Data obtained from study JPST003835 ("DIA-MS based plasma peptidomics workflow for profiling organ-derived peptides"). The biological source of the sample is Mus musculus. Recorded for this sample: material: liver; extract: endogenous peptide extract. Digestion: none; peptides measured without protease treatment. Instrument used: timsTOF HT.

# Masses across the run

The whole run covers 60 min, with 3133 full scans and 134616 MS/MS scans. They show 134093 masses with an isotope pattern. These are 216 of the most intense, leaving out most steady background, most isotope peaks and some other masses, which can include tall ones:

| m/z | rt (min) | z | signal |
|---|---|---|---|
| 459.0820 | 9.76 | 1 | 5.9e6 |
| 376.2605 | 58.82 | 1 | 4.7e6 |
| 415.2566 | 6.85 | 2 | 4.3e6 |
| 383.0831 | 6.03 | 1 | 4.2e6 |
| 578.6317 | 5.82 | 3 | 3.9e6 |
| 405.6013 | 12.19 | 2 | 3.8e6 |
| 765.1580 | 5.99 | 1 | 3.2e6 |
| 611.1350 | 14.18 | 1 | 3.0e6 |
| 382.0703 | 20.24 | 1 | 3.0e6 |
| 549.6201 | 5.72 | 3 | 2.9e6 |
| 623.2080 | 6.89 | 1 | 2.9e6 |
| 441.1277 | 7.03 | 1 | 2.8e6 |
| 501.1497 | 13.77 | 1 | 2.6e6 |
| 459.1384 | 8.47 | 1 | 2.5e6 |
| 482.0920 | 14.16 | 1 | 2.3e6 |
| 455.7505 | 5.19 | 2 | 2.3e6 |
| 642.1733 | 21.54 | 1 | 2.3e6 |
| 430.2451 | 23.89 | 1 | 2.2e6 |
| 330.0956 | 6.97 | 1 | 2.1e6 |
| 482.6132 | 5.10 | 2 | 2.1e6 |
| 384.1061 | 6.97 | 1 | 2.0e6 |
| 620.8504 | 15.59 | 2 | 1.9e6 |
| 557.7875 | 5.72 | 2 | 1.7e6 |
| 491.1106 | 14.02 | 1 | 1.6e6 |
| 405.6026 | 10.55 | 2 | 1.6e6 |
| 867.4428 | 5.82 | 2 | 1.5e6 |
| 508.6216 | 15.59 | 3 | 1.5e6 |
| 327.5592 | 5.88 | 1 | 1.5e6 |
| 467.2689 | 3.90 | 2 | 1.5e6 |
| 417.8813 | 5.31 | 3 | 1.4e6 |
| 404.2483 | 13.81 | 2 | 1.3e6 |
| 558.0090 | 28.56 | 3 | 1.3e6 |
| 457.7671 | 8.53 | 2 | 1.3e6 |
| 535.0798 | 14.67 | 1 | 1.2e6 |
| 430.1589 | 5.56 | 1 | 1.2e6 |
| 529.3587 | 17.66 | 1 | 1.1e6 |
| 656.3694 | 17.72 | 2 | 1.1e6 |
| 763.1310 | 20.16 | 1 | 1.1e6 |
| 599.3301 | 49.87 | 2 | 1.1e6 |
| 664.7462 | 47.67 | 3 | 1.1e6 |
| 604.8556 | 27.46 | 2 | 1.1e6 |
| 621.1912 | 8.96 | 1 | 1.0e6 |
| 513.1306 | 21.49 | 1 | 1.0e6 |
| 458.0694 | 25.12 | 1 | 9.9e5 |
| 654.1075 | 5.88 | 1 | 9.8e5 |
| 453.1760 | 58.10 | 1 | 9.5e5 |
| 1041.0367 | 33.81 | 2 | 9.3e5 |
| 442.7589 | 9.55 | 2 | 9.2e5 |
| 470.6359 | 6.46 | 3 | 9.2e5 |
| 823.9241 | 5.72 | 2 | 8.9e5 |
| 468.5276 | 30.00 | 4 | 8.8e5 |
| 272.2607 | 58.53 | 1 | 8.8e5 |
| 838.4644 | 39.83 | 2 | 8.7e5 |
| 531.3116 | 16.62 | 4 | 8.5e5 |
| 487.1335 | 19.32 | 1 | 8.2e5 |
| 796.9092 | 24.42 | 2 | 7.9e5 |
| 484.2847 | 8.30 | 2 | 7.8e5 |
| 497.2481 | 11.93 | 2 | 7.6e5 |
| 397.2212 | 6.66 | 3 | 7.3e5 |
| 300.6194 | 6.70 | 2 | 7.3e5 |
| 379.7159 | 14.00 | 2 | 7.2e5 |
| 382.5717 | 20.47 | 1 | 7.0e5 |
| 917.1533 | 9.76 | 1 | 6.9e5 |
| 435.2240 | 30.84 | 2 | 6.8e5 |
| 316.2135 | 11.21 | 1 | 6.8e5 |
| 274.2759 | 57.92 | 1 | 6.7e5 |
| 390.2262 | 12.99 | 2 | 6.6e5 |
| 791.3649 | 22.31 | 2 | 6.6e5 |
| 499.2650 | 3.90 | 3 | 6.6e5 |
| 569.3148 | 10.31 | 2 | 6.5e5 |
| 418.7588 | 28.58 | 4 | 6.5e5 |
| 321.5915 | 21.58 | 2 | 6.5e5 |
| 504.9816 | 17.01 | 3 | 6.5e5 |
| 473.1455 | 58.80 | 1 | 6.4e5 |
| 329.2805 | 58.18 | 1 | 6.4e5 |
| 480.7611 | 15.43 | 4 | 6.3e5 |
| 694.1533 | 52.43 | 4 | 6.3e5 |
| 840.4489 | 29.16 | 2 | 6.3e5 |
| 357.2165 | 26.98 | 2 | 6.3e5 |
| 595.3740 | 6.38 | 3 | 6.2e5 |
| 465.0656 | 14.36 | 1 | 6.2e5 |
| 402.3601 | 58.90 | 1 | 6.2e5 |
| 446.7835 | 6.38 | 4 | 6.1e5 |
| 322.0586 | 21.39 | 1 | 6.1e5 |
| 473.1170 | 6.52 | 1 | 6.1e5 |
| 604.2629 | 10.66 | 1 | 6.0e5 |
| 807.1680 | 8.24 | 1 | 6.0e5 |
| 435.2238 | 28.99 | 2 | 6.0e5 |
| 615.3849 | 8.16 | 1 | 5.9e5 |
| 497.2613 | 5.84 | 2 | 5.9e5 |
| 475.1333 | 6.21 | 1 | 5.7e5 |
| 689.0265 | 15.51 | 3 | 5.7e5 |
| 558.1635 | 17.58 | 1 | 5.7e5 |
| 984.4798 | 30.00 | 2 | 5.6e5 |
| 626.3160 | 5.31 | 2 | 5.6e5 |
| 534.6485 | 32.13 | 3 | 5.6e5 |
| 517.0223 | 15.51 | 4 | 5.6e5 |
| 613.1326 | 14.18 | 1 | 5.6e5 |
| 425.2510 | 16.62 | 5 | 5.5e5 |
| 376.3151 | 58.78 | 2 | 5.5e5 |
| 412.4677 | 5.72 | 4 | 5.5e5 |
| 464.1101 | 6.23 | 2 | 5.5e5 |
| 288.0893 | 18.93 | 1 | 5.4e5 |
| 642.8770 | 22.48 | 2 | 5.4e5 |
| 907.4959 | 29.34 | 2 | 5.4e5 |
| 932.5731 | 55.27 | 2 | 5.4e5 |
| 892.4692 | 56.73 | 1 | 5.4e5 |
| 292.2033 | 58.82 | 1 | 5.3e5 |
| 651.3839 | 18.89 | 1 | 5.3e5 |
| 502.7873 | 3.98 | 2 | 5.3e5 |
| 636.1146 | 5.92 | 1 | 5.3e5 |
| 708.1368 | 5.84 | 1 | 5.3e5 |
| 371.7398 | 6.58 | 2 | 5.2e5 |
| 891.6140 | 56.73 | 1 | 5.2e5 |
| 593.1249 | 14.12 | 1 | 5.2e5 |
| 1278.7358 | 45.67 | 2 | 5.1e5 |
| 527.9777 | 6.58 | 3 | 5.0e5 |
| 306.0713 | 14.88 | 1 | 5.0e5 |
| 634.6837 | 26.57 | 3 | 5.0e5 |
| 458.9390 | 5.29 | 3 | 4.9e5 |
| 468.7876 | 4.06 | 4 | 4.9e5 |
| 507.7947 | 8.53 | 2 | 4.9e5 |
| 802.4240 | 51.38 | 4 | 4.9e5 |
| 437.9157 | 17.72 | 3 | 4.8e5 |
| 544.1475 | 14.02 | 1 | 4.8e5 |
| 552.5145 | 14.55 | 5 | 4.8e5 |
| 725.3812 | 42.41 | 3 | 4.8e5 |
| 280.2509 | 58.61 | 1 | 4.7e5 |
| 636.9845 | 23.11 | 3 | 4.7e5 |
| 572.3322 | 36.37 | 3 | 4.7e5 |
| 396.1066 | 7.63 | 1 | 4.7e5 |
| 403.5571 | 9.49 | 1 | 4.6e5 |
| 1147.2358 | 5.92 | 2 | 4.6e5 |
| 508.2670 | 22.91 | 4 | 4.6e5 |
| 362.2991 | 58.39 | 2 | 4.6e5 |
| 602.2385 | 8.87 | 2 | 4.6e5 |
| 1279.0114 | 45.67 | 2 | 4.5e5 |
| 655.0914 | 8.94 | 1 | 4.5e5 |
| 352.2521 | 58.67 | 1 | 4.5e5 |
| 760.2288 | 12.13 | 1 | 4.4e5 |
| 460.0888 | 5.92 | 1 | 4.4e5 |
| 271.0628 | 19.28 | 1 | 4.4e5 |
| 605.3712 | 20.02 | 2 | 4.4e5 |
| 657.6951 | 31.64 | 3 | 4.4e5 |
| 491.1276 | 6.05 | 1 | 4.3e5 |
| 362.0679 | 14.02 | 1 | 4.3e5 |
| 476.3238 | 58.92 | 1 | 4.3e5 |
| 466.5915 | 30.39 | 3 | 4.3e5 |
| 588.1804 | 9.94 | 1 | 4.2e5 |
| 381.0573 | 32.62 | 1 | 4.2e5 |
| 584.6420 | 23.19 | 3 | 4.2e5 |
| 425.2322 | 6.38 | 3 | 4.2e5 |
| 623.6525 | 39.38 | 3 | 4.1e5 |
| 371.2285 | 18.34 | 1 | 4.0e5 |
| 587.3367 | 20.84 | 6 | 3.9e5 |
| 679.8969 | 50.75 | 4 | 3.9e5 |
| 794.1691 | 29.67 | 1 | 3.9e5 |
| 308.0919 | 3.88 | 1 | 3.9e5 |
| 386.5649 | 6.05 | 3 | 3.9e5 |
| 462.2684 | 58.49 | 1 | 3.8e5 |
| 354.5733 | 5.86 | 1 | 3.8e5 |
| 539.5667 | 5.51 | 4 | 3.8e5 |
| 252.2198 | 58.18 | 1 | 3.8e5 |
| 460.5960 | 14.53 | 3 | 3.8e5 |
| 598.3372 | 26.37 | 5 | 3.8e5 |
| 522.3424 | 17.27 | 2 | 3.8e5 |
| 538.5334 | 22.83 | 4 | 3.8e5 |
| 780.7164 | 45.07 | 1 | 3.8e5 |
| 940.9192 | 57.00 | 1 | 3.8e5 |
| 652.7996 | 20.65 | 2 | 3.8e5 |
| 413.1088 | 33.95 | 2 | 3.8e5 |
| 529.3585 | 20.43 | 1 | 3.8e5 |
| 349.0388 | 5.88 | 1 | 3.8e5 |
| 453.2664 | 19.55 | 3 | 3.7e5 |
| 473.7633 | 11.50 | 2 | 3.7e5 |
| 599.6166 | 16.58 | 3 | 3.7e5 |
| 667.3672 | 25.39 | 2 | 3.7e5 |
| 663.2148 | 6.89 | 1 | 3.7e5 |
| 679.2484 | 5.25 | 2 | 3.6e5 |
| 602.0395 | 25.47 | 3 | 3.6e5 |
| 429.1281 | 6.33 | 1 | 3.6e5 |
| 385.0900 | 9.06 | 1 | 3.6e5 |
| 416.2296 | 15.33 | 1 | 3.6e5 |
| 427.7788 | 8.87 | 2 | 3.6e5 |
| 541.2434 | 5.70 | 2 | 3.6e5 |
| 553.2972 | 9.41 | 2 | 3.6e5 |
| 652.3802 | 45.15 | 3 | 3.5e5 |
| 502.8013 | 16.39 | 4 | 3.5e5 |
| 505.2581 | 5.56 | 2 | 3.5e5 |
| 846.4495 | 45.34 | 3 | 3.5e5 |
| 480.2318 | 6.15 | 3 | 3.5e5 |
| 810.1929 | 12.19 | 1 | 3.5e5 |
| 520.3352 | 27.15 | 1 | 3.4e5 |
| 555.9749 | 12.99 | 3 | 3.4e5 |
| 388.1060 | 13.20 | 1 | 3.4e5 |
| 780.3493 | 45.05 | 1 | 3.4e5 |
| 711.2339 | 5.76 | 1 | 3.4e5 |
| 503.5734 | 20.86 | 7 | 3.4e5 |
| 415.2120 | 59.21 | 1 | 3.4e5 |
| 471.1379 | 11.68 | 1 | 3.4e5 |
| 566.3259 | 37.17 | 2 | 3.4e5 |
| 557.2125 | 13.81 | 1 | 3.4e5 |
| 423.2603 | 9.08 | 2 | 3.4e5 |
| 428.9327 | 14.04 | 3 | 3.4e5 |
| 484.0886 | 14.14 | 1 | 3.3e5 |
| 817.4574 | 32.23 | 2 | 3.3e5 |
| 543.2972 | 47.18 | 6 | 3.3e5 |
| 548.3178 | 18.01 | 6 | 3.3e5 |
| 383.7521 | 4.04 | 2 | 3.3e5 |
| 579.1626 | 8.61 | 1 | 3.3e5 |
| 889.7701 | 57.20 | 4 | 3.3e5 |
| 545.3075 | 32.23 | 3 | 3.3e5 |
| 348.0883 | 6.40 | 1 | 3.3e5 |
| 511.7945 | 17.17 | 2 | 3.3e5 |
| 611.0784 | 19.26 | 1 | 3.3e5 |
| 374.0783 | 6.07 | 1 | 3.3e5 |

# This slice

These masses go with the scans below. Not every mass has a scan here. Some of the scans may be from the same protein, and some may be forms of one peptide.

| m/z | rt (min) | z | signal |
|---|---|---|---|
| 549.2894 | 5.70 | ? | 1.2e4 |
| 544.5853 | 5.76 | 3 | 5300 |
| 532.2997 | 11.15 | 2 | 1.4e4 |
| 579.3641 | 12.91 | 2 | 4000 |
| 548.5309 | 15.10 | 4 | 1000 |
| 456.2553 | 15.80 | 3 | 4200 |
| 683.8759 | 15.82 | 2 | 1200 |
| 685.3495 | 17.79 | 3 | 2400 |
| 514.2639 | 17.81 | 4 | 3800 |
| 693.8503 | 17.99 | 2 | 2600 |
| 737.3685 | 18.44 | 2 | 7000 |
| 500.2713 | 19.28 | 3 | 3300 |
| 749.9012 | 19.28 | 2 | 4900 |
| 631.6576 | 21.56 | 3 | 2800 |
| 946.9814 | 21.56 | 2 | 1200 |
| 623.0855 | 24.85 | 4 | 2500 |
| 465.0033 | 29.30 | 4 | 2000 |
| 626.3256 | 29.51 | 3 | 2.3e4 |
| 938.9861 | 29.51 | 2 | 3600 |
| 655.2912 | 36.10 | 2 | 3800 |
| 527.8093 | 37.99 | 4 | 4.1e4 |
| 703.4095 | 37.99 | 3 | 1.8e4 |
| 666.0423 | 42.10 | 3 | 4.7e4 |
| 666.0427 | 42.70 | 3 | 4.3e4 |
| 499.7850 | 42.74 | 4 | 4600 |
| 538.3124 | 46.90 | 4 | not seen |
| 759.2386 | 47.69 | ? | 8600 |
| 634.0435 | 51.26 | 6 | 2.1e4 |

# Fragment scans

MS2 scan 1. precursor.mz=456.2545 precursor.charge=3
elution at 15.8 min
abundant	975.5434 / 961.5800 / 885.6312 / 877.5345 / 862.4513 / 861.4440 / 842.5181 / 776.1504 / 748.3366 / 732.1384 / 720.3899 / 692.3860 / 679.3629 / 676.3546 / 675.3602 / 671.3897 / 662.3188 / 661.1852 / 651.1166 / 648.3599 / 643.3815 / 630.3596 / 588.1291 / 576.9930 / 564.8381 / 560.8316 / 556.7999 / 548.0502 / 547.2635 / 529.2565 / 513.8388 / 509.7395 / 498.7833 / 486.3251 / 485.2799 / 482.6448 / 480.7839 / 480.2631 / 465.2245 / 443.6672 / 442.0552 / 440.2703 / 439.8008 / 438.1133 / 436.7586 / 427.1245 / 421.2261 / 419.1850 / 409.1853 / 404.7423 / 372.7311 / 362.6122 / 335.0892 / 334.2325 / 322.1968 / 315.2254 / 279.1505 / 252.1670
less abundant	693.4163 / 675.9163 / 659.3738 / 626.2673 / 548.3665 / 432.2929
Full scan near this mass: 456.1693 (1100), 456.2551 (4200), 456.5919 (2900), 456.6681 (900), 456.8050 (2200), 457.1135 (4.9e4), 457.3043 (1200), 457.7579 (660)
Likeliest peptide: AALHLWKKPSTD
Conf.: 90%
Peak annotations: y4 (419.19), y5-H2O (529.26), y5 (547.26), y11^2+ (648.36), y6 (675.36), b6 (692.39), y7 (861.44), y7 13C (862.45)

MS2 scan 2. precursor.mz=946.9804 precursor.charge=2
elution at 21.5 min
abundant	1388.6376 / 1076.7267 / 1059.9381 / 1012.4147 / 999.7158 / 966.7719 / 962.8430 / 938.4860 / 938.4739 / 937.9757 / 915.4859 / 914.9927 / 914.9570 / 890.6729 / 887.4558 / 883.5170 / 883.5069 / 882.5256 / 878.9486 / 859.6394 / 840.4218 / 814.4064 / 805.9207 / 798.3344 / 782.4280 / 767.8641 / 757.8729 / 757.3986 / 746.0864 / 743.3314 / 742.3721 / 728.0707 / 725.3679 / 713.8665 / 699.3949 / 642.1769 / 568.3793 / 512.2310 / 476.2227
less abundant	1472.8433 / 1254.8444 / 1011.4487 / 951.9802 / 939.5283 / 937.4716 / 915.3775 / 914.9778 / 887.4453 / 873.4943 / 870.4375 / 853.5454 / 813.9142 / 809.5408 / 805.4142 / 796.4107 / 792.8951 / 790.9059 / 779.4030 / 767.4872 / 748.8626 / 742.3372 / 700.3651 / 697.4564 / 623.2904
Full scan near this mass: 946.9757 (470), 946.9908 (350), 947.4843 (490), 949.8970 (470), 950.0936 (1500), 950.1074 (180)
Likeliest peptide: ALVKRQADGPDM[Oxidation]QSLFT
Conf.: 90%
Peak annotations: b13^2+ (713.87), y6 (742.34), b14-NH3^2+ (748.86), b7 (767.49), b15-NH3^2+ (805.41), b15-NH3^2+ 13C (805.92), b15^2+ (813.91), b16-NH3^2+ (878.95), b8 (882.53), b16^2+ (887.46), parent-CH4SO^2+ (914.98), parent-H2O^2+ (937.98), parent-NH3^2+ (938.47), b9 (939.53), y9 (1011.45)

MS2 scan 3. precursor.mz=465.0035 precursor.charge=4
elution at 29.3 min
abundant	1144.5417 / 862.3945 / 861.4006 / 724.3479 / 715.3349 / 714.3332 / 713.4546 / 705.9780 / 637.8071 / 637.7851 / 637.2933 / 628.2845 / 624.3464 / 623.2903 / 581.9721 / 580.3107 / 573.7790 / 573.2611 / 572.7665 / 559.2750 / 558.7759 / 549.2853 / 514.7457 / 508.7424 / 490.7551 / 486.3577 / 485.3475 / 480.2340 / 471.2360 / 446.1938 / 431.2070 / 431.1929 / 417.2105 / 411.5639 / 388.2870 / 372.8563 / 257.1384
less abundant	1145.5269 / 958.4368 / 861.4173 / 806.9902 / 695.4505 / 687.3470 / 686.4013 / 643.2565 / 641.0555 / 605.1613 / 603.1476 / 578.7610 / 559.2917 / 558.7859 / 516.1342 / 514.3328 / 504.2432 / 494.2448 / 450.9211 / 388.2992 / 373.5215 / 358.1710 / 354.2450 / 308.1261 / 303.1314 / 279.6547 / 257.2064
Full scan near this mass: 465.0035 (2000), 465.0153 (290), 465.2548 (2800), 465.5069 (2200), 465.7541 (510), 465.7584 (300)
Likeliest peptide: HFGRSEFPWEVPKKL
Conf.: 99%
Peak annotations: a2 (257.14), y3 (388.29), b7^2+ (431.21), y4 (485.35), b9^2+ (572.77), b10-H2O^2+ (628.28), b10^2+ (637.29), y6-H2O (695.45), y6 (713.45), b6 (714.33), b7 (861.40), b8 (958.44), b9 (1144.54)

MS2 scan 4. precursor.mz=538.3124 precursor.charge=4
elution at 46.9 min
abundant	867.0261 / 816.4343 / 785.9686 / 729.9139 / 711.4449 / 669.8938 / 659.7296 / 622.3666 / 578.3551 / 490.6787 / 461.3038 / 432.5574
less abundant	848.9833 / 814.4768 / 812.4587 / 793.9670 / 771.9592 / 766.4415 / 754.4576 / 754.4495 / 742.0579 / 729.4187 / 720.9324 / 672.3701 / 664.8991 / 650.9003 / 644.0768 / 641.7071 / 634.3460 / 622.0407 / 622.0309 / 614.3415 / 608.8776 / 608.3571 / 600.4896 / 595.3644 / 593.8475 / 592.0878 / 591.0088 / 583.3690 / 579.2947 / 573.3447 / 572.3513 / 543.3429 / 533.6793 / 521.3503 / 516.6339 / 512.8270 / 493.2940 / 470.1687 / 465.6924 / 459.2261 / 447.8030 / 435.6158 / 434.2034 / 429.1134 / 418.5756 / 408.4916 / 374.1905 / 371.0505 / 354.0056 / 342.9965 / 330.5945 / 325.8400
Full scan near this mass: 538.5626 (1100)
Likeliest peptide: [Acetyl]-MLMPKKNRIAIYELLFK
Conf.: 90%
Peak annotations: y14^3+ (578.36), y15^3+ (622.03), y15^3+ 13C (622.37), y16^3+ (659.73), b11^2+ (669.89), y12^2+ (754.45), y6 (812.46), y14^2+ (867.03)

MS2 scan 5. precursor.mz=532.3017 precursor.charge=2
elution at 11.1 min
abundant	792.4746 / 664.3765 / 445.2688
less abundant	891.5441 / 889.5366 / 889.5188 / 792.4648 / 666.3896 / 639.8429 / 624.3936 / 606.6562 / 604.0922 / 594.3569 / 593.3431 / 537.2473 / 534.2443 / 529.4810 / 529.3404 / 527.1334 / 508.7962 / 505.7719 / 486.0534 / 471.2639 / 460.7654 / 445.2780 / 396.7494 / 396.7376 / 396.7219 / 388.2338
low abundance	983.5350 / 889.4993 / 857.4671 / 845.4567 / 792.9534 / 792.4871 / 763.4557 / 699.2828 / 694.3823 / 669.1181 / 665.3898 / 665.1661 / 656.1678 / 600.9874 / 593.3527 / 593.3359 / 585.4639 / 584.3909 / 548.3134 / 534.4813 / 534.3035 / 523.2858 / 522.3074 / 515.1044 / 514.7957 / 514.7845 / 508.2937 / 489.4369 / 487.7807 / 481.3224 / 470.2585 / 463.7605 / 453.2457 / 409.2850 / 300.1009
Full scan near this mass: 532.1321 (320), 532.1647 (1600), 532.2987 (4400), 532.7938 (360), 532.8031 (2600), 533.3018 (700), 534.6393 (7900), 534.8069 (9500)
Likeliest peptide: SSPKAALRYA
Conf.: 90%
Peak annotations: y7-NH3^2+ (388.23), y7^2+ (396.74), y8^2+ (445.27), b5-H2O (453.25), b5 (471.26), b9^2+ (487.78), y4 (522.31), parent-H2O^2+ (523.29), y5 (593.34), y6 (664.38), y7 (792.47), y8 (889.52)

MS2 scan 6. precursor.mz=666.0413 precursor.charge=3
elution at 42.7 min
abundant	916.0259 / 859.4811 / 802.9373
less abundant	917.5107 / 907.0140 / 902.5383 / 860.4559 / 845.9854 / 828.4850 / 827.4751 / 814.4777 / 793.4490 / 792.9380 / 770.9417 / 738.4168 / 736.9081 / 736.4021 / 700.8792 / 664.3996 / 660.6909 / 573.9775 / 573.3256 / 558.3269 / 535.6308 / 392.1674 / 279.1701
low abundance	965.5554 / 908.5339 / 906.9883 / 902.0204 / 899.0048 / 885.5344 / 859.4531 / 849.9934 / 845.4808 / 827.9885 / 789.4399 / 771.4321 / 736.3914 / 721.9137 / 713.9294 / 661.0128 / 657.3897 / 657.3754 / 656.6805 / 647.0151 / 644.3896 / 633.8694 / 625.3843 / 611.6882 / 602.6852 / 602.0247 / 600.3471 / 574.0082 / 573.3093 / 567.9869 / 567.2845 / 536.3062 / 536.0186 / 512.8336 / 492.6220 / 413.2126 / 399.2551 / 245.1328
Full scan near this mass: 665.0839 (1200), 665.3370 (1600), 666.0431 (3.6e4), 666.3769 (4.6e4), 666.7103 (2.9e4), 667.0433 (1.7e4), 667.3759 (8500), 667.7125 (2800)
Likeliest peptide: MLM[Oxidation]PKKNRIAIYELLF
Conf.: 85%
Close rivals: M[Oxidation]LMPKKNRIAIYELLF (confidence 15%)
The site of the modification is ambiguous.
Peak annotations (best match): b2 (245.13), y2 (279.17), b3 (392.17), b10^2+ (600.35), b12^2+ (738.42), b13^2+ (802.94), b7 (859.45), b14^2+ (859.48), b15-H2O^2+ (907.01), b15^2+ (916.03)

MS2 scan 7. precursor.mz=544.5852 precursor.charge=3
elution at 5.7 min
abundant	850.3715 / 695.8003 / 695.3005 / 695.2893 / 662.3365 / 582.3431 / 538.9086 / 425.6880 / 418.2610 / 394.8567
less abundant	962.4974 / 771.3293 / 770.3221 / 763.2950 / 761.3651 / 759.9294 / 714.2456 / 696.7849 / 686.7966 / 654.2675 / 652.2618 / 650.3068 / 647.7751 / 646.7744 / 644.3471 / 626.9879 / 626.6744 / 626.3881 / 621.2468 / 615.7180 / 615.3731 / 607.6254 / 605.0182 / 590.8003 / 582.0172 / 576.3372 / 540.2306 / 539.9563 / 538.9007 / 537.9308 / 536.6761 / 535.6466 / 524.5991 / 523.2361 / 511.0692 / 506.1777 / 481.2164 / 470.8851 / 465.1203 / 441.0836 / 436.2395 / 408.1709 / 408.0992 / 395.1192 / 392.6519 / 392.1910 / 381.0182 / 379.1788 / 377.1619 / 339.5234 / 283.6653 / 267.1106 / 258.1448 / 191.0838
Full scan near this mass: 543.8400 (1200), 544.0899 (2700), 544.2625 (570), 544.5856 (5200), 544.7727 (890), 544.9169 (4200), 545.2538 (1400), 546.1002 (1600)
Likeliest peptide: KNPPETDPTEHTEH
Conf.: 90%
Peak annotations: y2-H2O (267.11), y6^2+ (377.16), y7^2+ (425.69), parent-NH3^3+ (538.91), PPETD internal (540.23), y11^2+ (646.77), y12^2+ (695.30), y12^2+ 13C (695.80), y7 (850.37)

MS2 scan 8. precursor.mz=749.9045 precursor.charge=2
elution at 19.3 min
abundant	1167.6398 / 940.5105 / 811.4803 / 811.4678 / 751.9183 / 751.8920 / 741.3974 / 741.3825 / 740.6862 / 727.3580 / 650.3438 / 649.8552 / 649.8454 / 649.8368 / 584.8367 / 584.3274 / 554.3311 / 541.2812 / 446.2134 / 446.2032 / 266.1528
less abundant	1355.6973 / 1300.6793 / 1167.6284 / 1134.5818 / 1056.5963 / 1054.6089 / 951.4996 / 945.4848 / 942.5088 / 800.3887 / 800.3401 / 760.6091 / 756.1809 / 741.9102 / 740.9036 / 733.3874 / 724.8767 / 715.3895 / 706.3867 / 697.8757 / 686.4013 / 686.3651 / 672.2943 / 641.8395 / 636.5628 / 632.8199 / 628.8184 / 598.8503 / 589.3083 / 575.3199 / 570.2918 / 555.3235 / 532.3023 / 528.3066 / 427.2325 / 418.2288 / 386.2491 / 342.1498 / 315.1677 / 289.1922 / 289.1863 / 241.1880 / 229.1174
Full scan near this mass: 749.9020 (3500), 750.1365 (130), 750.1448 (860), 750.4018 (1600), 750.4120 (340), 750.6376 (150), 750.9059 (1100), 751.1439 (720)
Likeliest peptide: SLMNLEEKPAPAAK
Conf.: 99%
Peak annotations: PAP internal (266.15), y3 (289.19), b4 (446.20), b5-H2O (541.28), y6 (554.33), y11-H2O^2+ (575.32), y11^2+ (584.33), b12-NH3^2+ (632.82), y12^2+ (649.85), y13-NH3^2+ (697.88), y13^2+ (706.39), parent-H2O^2+ (740.90), parent-NH3^2+ (741.38), b7-NH3 (800.34), y8 (811.47), y9 (940.51), b8 (945.48), y11 (1167.64)

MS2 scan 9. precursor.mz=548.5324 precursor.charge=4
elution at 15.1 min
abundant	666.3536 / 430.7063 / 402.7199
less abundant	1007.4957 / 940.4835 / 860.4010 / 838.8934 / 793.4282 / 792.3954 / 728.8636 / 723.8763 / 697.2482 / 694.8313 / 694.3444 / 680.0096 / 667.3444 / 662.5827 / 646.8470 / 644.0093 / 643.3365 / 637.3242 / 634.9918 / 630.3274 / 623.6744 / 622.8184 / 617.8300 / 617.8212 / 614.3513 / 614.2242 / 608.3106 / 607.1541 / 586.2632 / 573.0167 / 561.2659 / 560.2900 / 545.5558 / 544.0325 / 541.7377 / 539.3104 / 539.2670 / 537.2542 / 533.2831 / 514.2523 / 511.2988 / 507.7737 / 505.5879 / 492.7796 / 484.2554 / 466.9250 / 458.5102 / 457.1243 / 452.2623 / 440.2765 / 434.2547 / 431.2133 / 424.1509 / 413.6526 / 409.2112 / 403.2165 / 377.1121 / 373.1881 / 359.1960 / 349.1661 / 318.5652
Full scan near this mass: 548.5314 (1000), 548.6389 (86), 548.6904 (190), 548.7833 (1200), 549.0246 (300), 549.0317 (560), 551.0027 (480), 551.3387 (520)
Likeliest peptide: HQTIQHDPLTTDLRSSADR
Conf.: 90%
Peak annotations: b3-H2O (349.17), b6^2+ (373.19), y7^2+ (402.72), b7^2+ (430.71), LTTD internal (431.21), parent-H2O^4+ (544.03), b5 (608.31), y11^2+ (617.82), y12^2+ (666.35), b12^2+ (694.34), y13^2+ (723.88), y14^2+ (792.40), b7 (860.40)

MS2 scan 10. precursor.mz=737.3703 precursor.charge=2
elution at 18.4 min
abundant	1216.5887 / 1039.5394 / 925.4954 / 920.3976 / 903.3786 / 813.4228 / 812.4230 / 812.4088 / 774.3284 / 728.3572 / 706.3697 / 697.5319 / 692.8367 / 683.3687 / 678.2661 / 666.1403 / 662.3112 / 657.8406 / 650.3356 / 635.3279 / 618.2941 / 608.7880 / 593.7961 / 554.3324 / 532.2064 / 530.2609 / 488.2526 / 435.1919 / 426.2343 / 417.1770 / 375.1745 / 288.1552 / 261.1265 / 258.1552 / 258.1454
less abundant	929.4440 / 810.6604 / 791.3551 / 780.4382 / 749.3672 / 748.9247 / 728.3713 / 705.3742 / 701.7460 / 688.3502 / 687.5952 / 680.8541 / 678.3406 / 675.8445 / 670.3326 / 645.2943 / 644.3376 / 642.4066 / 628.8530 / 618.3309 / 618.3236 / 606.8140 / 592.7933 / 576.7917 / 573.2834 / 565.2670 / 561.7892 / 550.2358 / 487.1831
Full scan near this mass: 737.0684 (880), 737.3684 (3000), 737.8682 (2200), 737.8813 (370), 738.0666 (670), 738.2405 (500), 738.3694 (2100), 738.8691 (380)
Likeliest peptide: SSLM[Oxidation]NLEEKPAPAA
Conf.: 99%
Peak annotations: y3 (258.15), LM[Oxidation] internal (261.13), b3 (288.16), b4-H2O (417.18), y5 (426.23), b4 (435.19), LM[Oxidation]NL internal (488.25), b5-NH3 (532.21), y6 (554.33), y11-CH4SO^2+ (561.79), b10^2+ (573.28), y11^2+ (593.80), b11^2+ (608.79), y12-CH4SO^2+ (618.33), b6-NH3 (645.29), y12^2+ (650.34), b6 (662.31), y7 (683.37), b13^2+ (692.84), parent-H2O^2+ (728.36), b7-NH3 (774.33), b7 (791.36), y8 (812.41), b8-NH3 (903.38), b8 (920.40), y9 (925.50), y10 (1039.54), b11 (1216.59)

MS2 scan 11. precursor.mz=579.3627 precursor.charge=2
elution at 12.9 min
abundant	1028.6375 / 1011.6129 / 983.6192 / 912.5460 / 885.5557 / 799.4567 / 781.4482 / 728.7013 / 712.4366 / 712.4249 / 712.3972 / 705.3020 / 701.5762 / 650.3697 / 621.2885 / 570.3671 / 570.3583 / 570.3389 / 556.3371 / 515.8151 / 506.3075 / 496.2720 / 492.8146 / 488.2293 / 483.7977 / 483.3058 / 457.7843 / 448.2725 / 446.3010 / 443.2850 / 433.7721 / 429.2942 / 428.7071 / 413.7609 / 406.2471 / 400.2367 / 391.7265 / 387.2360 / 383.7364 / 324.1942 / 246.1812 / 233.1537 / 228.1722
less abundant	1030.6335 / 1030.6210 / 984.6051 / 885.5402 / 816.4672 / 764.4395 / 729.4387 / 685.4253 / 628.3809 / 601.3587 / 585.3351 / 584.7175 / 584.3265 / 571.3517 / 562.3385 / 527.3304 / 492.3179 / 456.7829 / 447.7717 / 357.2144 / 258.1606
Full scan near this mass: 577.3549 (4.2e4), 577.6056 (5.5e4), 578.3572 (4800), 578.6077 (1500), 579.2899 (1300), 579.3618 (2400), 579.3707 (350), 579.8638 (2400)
Likeliest peptide: ARWVAKSLVK
Conf.: 95%
Peak annotations: y2-H2O (228.17), y2 (246.18), b7-NH3^2+ (391.73), b7^2+ (400.24), y4 (446.30), b8-H2O^2+ (447.77), b8^2+ (456.78), b4-NH3 (496.27), b9^2+ (506.31), a5 (556.34), parent-H2O^2+ (570.36), b5 (584.33), b6 (712.42), b7-H2O (781.45), b7 (799.46), b8 (912.55), a9 (983.62), b9 (1011.61)

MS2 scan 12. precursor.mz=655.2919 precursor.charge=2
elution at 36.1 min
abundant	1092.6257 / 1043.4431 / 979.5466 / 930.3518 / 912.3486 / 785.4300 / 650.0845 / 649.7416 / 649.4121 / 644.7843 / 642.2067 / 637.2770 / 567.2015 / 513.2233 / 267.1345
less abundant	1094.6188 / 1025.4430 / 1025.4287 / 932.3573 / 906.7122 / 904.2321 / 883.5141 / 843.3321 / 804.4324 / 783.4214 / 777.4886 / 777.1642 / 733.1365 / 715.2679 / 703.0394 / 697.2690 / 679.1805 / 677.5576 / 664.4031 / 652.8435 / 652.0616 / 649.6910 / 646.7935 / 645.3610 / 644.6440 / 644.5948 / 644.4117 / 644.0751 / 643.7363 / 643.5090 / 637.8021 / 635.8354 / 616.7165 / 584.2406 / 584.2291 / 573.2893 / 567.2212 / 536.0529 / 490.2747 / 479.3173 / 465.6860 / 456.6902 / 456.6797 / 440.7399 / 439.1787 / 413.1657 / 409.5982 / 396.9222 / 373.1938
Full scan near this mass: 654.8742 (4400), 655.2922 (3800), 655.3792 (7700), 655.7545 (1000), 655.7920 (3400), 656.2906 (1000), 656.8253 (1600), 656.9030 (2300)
Likeliest peptide: QADGPDMQSLFT
Conf.: 90%
Peak annotations: y2 (267.13), b6-NH3 (567.20), b6 (584.23), b7-H2O (697.27), b7 (715.27), b8 (843.33), b9-H2O (912.35), b9 (930.35), b10-H2O (1025.43), b10 (1043.44)

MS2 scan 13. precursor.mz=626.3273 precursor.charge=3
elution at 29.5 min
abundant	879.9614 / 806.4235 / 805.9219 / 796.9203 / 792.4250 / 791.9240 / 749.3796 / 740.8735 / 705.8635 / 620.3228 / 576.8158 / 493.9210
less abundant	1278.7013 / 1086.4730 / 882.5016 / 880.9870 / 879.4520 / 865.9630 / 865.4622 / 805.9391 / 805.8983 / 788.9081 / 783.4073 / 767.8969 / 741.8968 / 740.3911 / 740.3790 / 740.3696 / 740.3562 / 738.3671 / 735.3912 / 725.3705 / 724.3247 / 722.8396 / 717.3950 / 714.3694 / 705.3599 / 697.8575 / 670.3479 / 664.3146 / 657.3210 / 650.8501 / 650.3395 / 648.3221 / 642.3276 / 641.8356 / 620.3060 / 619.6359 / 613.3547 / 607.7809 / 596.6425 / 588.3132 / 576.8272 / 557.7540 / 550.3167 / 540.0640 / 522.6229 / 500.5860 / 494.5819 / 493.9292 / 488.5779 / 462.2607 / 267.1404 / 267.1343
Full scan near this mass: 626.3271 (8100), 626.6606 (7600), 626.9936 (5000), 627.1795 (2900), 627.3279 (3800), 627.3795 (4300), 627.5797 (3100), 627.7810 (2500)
Against scan 2, this peptide measures about 15.99 Da lighter. Shifted by that mass, divided by the ion's charge: scan 2's b13^2+ to 705.86, b15^2+ to 805.92, b16^2+ to 879.45.
Likeliest peptide: ALVKRQADGPDMQSLFT
Conf.: 90%
Peak annotations: y2 (267.13), parent-H2O^3+ (620.32), b12^2+ (641.84), b13^2+ (705.86), b14-H2O^2+ (740.37), b14-NH3^2+ (740.87), b14^2+ (749.38), b15-H2O^2+ (796.92), b15^2+ (805.92), b15^2+ 13C (806.42), b16^2+ (879.45), b16^2+ 13C (879.96)

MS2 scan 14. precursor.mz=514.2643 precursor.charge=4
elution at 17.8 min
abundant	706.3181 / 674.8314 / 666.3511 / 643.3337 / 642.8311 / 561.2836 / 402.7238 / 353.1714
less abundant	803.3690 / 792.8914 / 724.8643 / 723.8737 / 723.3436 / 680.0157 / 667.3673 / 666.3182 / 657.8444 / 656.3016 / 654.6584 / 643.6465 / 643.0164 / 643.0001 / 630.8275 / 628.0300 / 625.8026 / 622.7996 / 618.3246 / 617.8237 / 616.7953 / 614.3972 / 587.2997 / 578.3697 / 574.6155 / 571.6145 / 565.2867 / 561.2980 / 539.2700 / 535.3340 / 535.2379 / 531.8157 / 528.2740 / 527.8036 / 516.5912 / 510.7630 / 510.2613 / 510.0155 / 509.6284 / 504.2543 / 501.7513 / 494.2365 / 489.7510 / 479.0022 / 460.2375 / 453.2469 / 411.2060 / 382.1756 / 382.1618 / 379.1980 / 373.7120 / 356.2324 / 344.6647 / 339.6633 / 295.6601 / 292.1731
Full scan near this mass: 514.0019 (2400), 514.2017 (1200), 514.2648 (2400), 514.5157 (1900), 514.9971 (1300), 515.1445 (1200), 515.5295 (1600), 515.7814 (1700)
Relative to scan 9, this peptide measures about 137.07 Da lighter. Recurring here: scan 9's y7^2+, y11^2+, y12^2+ and y13^2+. Moved by the same mass, divided by the ion's charge: that scan's b7 to 723.34 (b6 here), b12^2+ to 625.80 (b11^2+ here).
Likeliest peptide: QTIQHDPLTTDLRSSADR
Conf.: 99%
Peak annotations: b5-H2O^2+ (295.66), b6-H2O^2+ (353.17), y7^2+ (402.72), b4-H2O (453.25), y8^2+ (460.24), IQHD internal (494.24), y9-H2O^2+ (501.75), parent-NH3^4+ (510.02), parent-NH3^4+ 13C (510.26), y9^2+ (510.76), y5 (535.24), y10^2+ (561.28), b15^3+ (565.29), b11-H2O^2+ (616.80), y11^2+ (617.82), b11^2+ (625.80), y12-NH3^2+ (657.84), y12^2+ (666.35), b6-NH3 (706.32), b6 (723.34), y13^2+ (723.87), b7-NH3 (803.37)

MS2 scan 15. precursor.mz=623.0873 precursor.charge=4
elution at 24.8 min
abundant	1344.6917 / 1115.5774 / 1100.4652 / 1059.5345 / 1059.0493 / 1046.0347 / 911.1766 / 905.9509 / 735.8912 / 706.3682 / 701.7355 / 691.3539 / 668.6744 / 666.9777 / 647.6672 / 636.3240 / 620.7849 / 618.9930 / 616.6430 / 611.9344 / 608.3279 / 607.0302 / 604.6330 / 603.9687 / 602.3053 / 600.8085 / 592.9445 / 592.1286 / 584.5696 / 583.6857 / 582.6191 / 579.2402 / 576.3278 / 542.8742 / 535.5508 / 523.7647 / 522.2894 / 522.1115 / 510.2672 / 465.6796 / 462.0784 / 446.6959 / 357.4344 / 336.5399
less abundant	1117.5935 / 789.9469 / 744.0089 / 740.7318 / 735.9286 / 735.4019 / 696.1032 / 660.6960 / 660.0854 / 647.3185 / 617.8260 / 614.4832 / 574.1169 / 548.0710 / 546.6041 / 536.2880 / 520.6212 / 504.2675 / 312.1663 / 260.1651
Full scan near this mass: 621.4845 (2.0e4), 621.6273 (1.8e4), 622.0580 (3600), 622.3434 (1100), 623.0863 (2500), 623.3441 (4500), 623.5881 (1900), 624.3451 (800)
Likeliest peptide: TGHTIHVHYPGNRQPNPPLILQ
Conf.: 90%
Peak annotations: y2 (260.17), b5 (510.27), b9^2+ (523.76), b11^2+ (600.81), b16^3+ (603.97), b17^3+ (636.32), b6 (647.32), y17^3+ (660.70), b18^3+ (668.67), b19^3+ (706.37), b19^2+ (1059.05), b20^2+ (1115.58)

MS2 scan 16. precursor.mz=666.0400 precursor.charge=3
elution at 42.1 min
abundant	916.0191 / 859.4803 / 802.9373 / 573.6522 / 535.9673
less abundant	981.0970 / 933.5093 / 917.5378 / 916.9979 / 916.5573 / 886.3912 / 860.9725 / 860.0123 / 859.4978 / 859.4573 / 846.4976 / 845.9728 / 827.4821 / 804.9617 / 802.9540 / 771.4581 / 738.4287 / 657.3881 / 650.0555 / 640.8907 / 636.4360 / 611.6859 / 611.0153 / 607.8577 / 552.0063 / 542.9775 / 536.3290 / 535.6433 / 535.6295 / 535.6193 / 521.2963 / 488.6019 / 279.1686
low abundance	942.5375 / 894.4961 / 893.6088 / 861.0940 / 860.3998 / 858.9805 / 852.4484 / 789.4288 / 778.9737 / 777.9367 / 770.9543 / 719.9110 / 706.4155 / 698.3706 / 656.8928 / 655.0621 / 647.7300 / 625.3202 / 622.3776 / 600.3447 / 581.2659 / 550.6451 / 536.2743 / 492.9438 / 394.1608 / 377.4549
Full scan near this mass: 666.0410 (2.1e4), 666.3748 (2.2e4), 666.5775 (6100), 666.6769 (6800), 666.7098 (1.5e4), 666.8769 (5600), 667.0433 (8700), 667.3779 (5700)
The same precursor as scan 6. A modification may sit on another residue here, which would move the fragments between the two sites. Recurring here: scan 6's b7, b10^2+, b12^2+, b13^2+, b14^2+, b15^2+ and y2.
Likeliest peptide: M[Oxidation]LMPKKNRIAIYELLF
Conf.: 50%
Close rivals: MLM[Oxidation]PKKNRIAIYELLF (confidence 35%)
The site of the modification is ambiguous.
Peak annotations (best match): y2 (279.17), y4 (521.30), b10^2+ (600.34), b11^2+ (656.89), b12^2+ (738.43), b13^2+ (802.94), b7 (859.46), b14^2+ (859.48), y14-H2O^2+ (859.50), b15^2+ (916.02)

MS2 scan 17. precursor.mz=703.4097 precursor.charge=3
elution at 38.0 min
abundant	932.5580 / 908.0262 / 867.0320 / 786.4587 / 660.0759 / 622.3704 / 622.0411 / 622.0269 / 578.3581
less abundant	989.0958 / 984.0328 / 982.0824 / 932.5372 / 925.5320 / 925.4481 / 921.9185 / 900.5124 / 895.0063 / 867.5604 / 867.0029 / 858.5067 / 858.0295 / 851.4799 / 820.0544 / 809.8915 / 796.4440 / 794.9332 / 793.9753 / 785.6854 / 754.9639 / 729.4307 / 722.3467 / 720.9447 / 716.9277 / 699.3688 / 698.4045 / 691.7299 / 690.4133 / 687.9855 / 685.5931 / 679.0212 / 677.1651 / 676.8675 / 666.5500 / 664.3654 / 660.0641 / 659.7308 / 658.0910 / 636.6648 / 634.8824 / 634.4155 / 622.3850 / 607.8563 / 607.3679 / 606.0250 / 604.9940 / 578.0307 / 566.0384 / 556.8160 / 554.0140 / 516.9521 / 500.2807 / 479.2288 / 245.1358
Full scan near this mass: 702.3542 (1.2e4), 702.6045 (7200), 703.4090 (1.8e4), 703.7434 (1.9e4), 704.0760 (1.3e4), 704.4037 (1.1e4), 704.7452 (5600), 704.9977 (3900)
Likeliest peptide: MLMPKKNRIAIYELLFK
Conf.: 99%
Peak annotations: b2 (245.14), b8^2+ (500.28), b9^2+ (556.82), y16^3+ (659.73), y16^3+ 13C (660.06), y11^2+ (690.41), b13^2+ (794.93), b14^2+ (851.48), y14-H2O^2+ (858.03), y14-NH3^2+ (858.51), y14^2+ (867.03), b15^2+ (908.03), y7 (925.53), y15^2+ (932.54), y16^2+ (989.10)

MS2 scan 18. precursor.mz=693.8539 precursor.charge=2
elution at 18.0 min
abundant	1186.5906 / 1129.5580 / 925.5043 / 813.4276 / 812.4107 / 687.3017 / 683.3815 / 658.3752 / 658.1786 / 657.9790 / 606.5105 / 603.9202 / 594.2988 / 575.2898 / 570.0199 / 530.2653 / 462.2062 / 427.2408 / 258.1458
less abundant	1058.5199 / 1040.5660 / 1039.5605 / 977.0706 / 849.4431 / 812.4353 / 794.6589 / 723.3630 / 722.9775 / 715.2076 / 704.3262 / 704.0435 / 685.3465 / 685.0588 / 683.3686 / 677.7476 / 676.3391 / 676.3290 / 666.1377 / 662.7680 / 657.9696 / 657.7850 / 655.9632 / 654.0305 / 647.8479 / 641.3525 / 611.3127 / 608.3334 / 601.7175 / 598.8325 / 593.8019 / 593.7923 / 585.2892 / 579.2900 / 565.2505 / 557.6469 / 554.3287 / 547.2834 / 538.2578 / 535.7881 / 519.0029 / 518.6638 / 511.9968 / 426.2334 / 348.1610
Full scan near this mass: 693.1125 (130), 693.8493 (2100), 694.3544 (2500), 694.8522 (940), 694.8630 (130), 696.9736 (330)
Compared with scan 10, the neutral mass is about 87.03 Da lighter. Shared peaks include that scan's y3, y5, y6, y7, y8, y9, y10 and y11^2+. Shifted by that mass: scan 10's b4 to 348.16 (b3 here), b6 to 575.29 (b5 here), b7 to 704.33 (b6 here), b11 to 1129.56 (b10 here).
Likeliest peptide: SLM[Oxidation]NLEEKPAPAA
Conf.: 99%
Peak annotations: y3 (258.15), b3 (348.16), y5 (426.23), b4 (462.21), y6 (554.33), b5 (575.29), y11-NH3^2+ (585.29), y11^2+ (593.79), a6 (676.34), y7 (683.37), parent-NH3^2+ (685.35), b6-NH3 (687.30), b6 (704.33), y8 (812.41), y9 (925.50), y10 (1039.56), b9 (1058.52), b10 (1129.56), y11 (1186.59)

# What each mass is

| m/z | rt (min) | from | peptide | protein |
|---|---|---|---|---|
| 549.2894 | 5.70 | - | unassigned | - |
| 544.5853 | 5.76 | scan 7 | KNPPETDPTEHTEH | Ces1c |
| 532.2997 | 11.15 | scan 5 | SSPKAALRYA | - |
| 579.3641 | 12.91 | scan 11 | ARWVAKSLVK | Mat1a (or a close relative) |
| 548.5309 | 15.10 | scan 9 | HQTIQHDPLTTDLRSSADR | Cxxc1 |
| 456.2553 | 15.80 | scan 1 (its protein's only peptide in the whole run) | AALHLWKKPSTD | Ttc39b (rests on one peptide) |
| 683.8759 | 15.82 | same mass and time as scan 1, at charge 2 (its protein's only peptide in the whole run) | AALHLWKKPSTD | Ttc39b (rests on one peptide) |
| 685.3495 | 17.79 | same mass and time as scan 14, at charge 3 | QTIQHDPLTTDLRSSADR | Cxxc1 |
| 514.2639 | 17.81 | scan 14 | QTIQHDPLTTDLRSSADR | Cxxc1 |
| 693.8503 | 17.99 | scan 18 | SLM[Oxidation]NLEEKPAPAA | Apoa2 |
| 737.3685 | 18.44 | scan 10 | SSLM[Oxidation]NLEEKPAPAA | Apoa2 |
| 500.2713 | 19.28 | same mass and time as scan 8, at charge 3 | SLMNLEEKPAPAAK | Apoa2 |
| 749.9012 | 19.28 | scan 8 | SLMNLEEKPAPAAK | Apoa2 |
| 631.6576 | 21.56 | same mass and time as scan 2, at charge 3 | ALVKRQADGPDM[Oxidation]QSLFT | Apoa2 |
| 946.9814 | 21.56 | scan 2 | ALVKRQADGPDM[Oxidation]QSLFT | Apoa2 |
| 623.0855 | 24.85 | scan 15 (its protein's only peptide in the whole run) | TGHTIHVHYPGNRQPNPPLILQ | Huwe1 (rests on one peptide) |
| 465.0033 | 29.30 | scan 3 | HFGRSEFPWEVPKKL | Mat1a |
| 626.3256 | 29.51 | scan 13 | ALVKRQADGPDMQSLFT | Apoa2 |
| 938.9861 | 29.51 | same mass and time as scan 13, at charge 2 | ALVKRQADGPDMQSLFT | Apoa2 |
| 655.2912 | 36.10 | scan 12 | QADGPDMQSLFT | Apoa2 |
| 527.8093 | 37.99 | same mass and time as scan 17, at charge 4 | MLMPKKNRIAIYELLFK | Rps10 |
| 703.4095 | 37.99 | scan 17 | MLMPKKNRIAIYELLFK | Rps10 |
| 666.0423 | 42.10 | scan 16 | M[Oxidation]LMPKKNRIAIYELLF (site uncertain) | Rps10 |
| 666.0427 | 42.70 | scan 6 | MLM[Oxidation]PKKNRIAIYELLF (site uncertain) | Rps10 |
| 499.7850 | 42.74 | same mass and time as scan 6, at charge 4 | MLM[Oxidation]PKKNRIAIYELLF (site uncertain) | Rps10 |
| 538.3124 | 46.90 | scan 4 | [Acetyl]-MLMPKKNRIAIYELLFK | Rps10 |
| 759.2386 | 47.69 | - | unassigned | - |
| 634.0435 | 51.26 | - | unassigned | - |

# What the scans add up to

- Scans 2, 8, 10, 12, 13 and 18: 5 peptides of Apolipoprotein A-II (Apoa2, P09813). These scans cover residues 19-35 and 88-102 of its 102 residues.
- Scans 3 and 11: 2 peptides of S-adenosylmethionine synthase isoform type-1 (Mat1a, Q91X83). These scans cover residues 299-308 and 380-394 of its 396 residues. 1 of the peptides could also come from a close relative.
- Scans 4, 6, 16 and 17: 2 peptides of Small ribosomal subunit protein eS10 (Rps10, P63325). These scans cover residues 1-17 of its 165 residues.
- Scans 9 and 14: 2 peptides of CXXC-type zinc finger protein 1 (Cxxc1, Q9CWW7). These scans cover residues 642-660 of its 660 residues.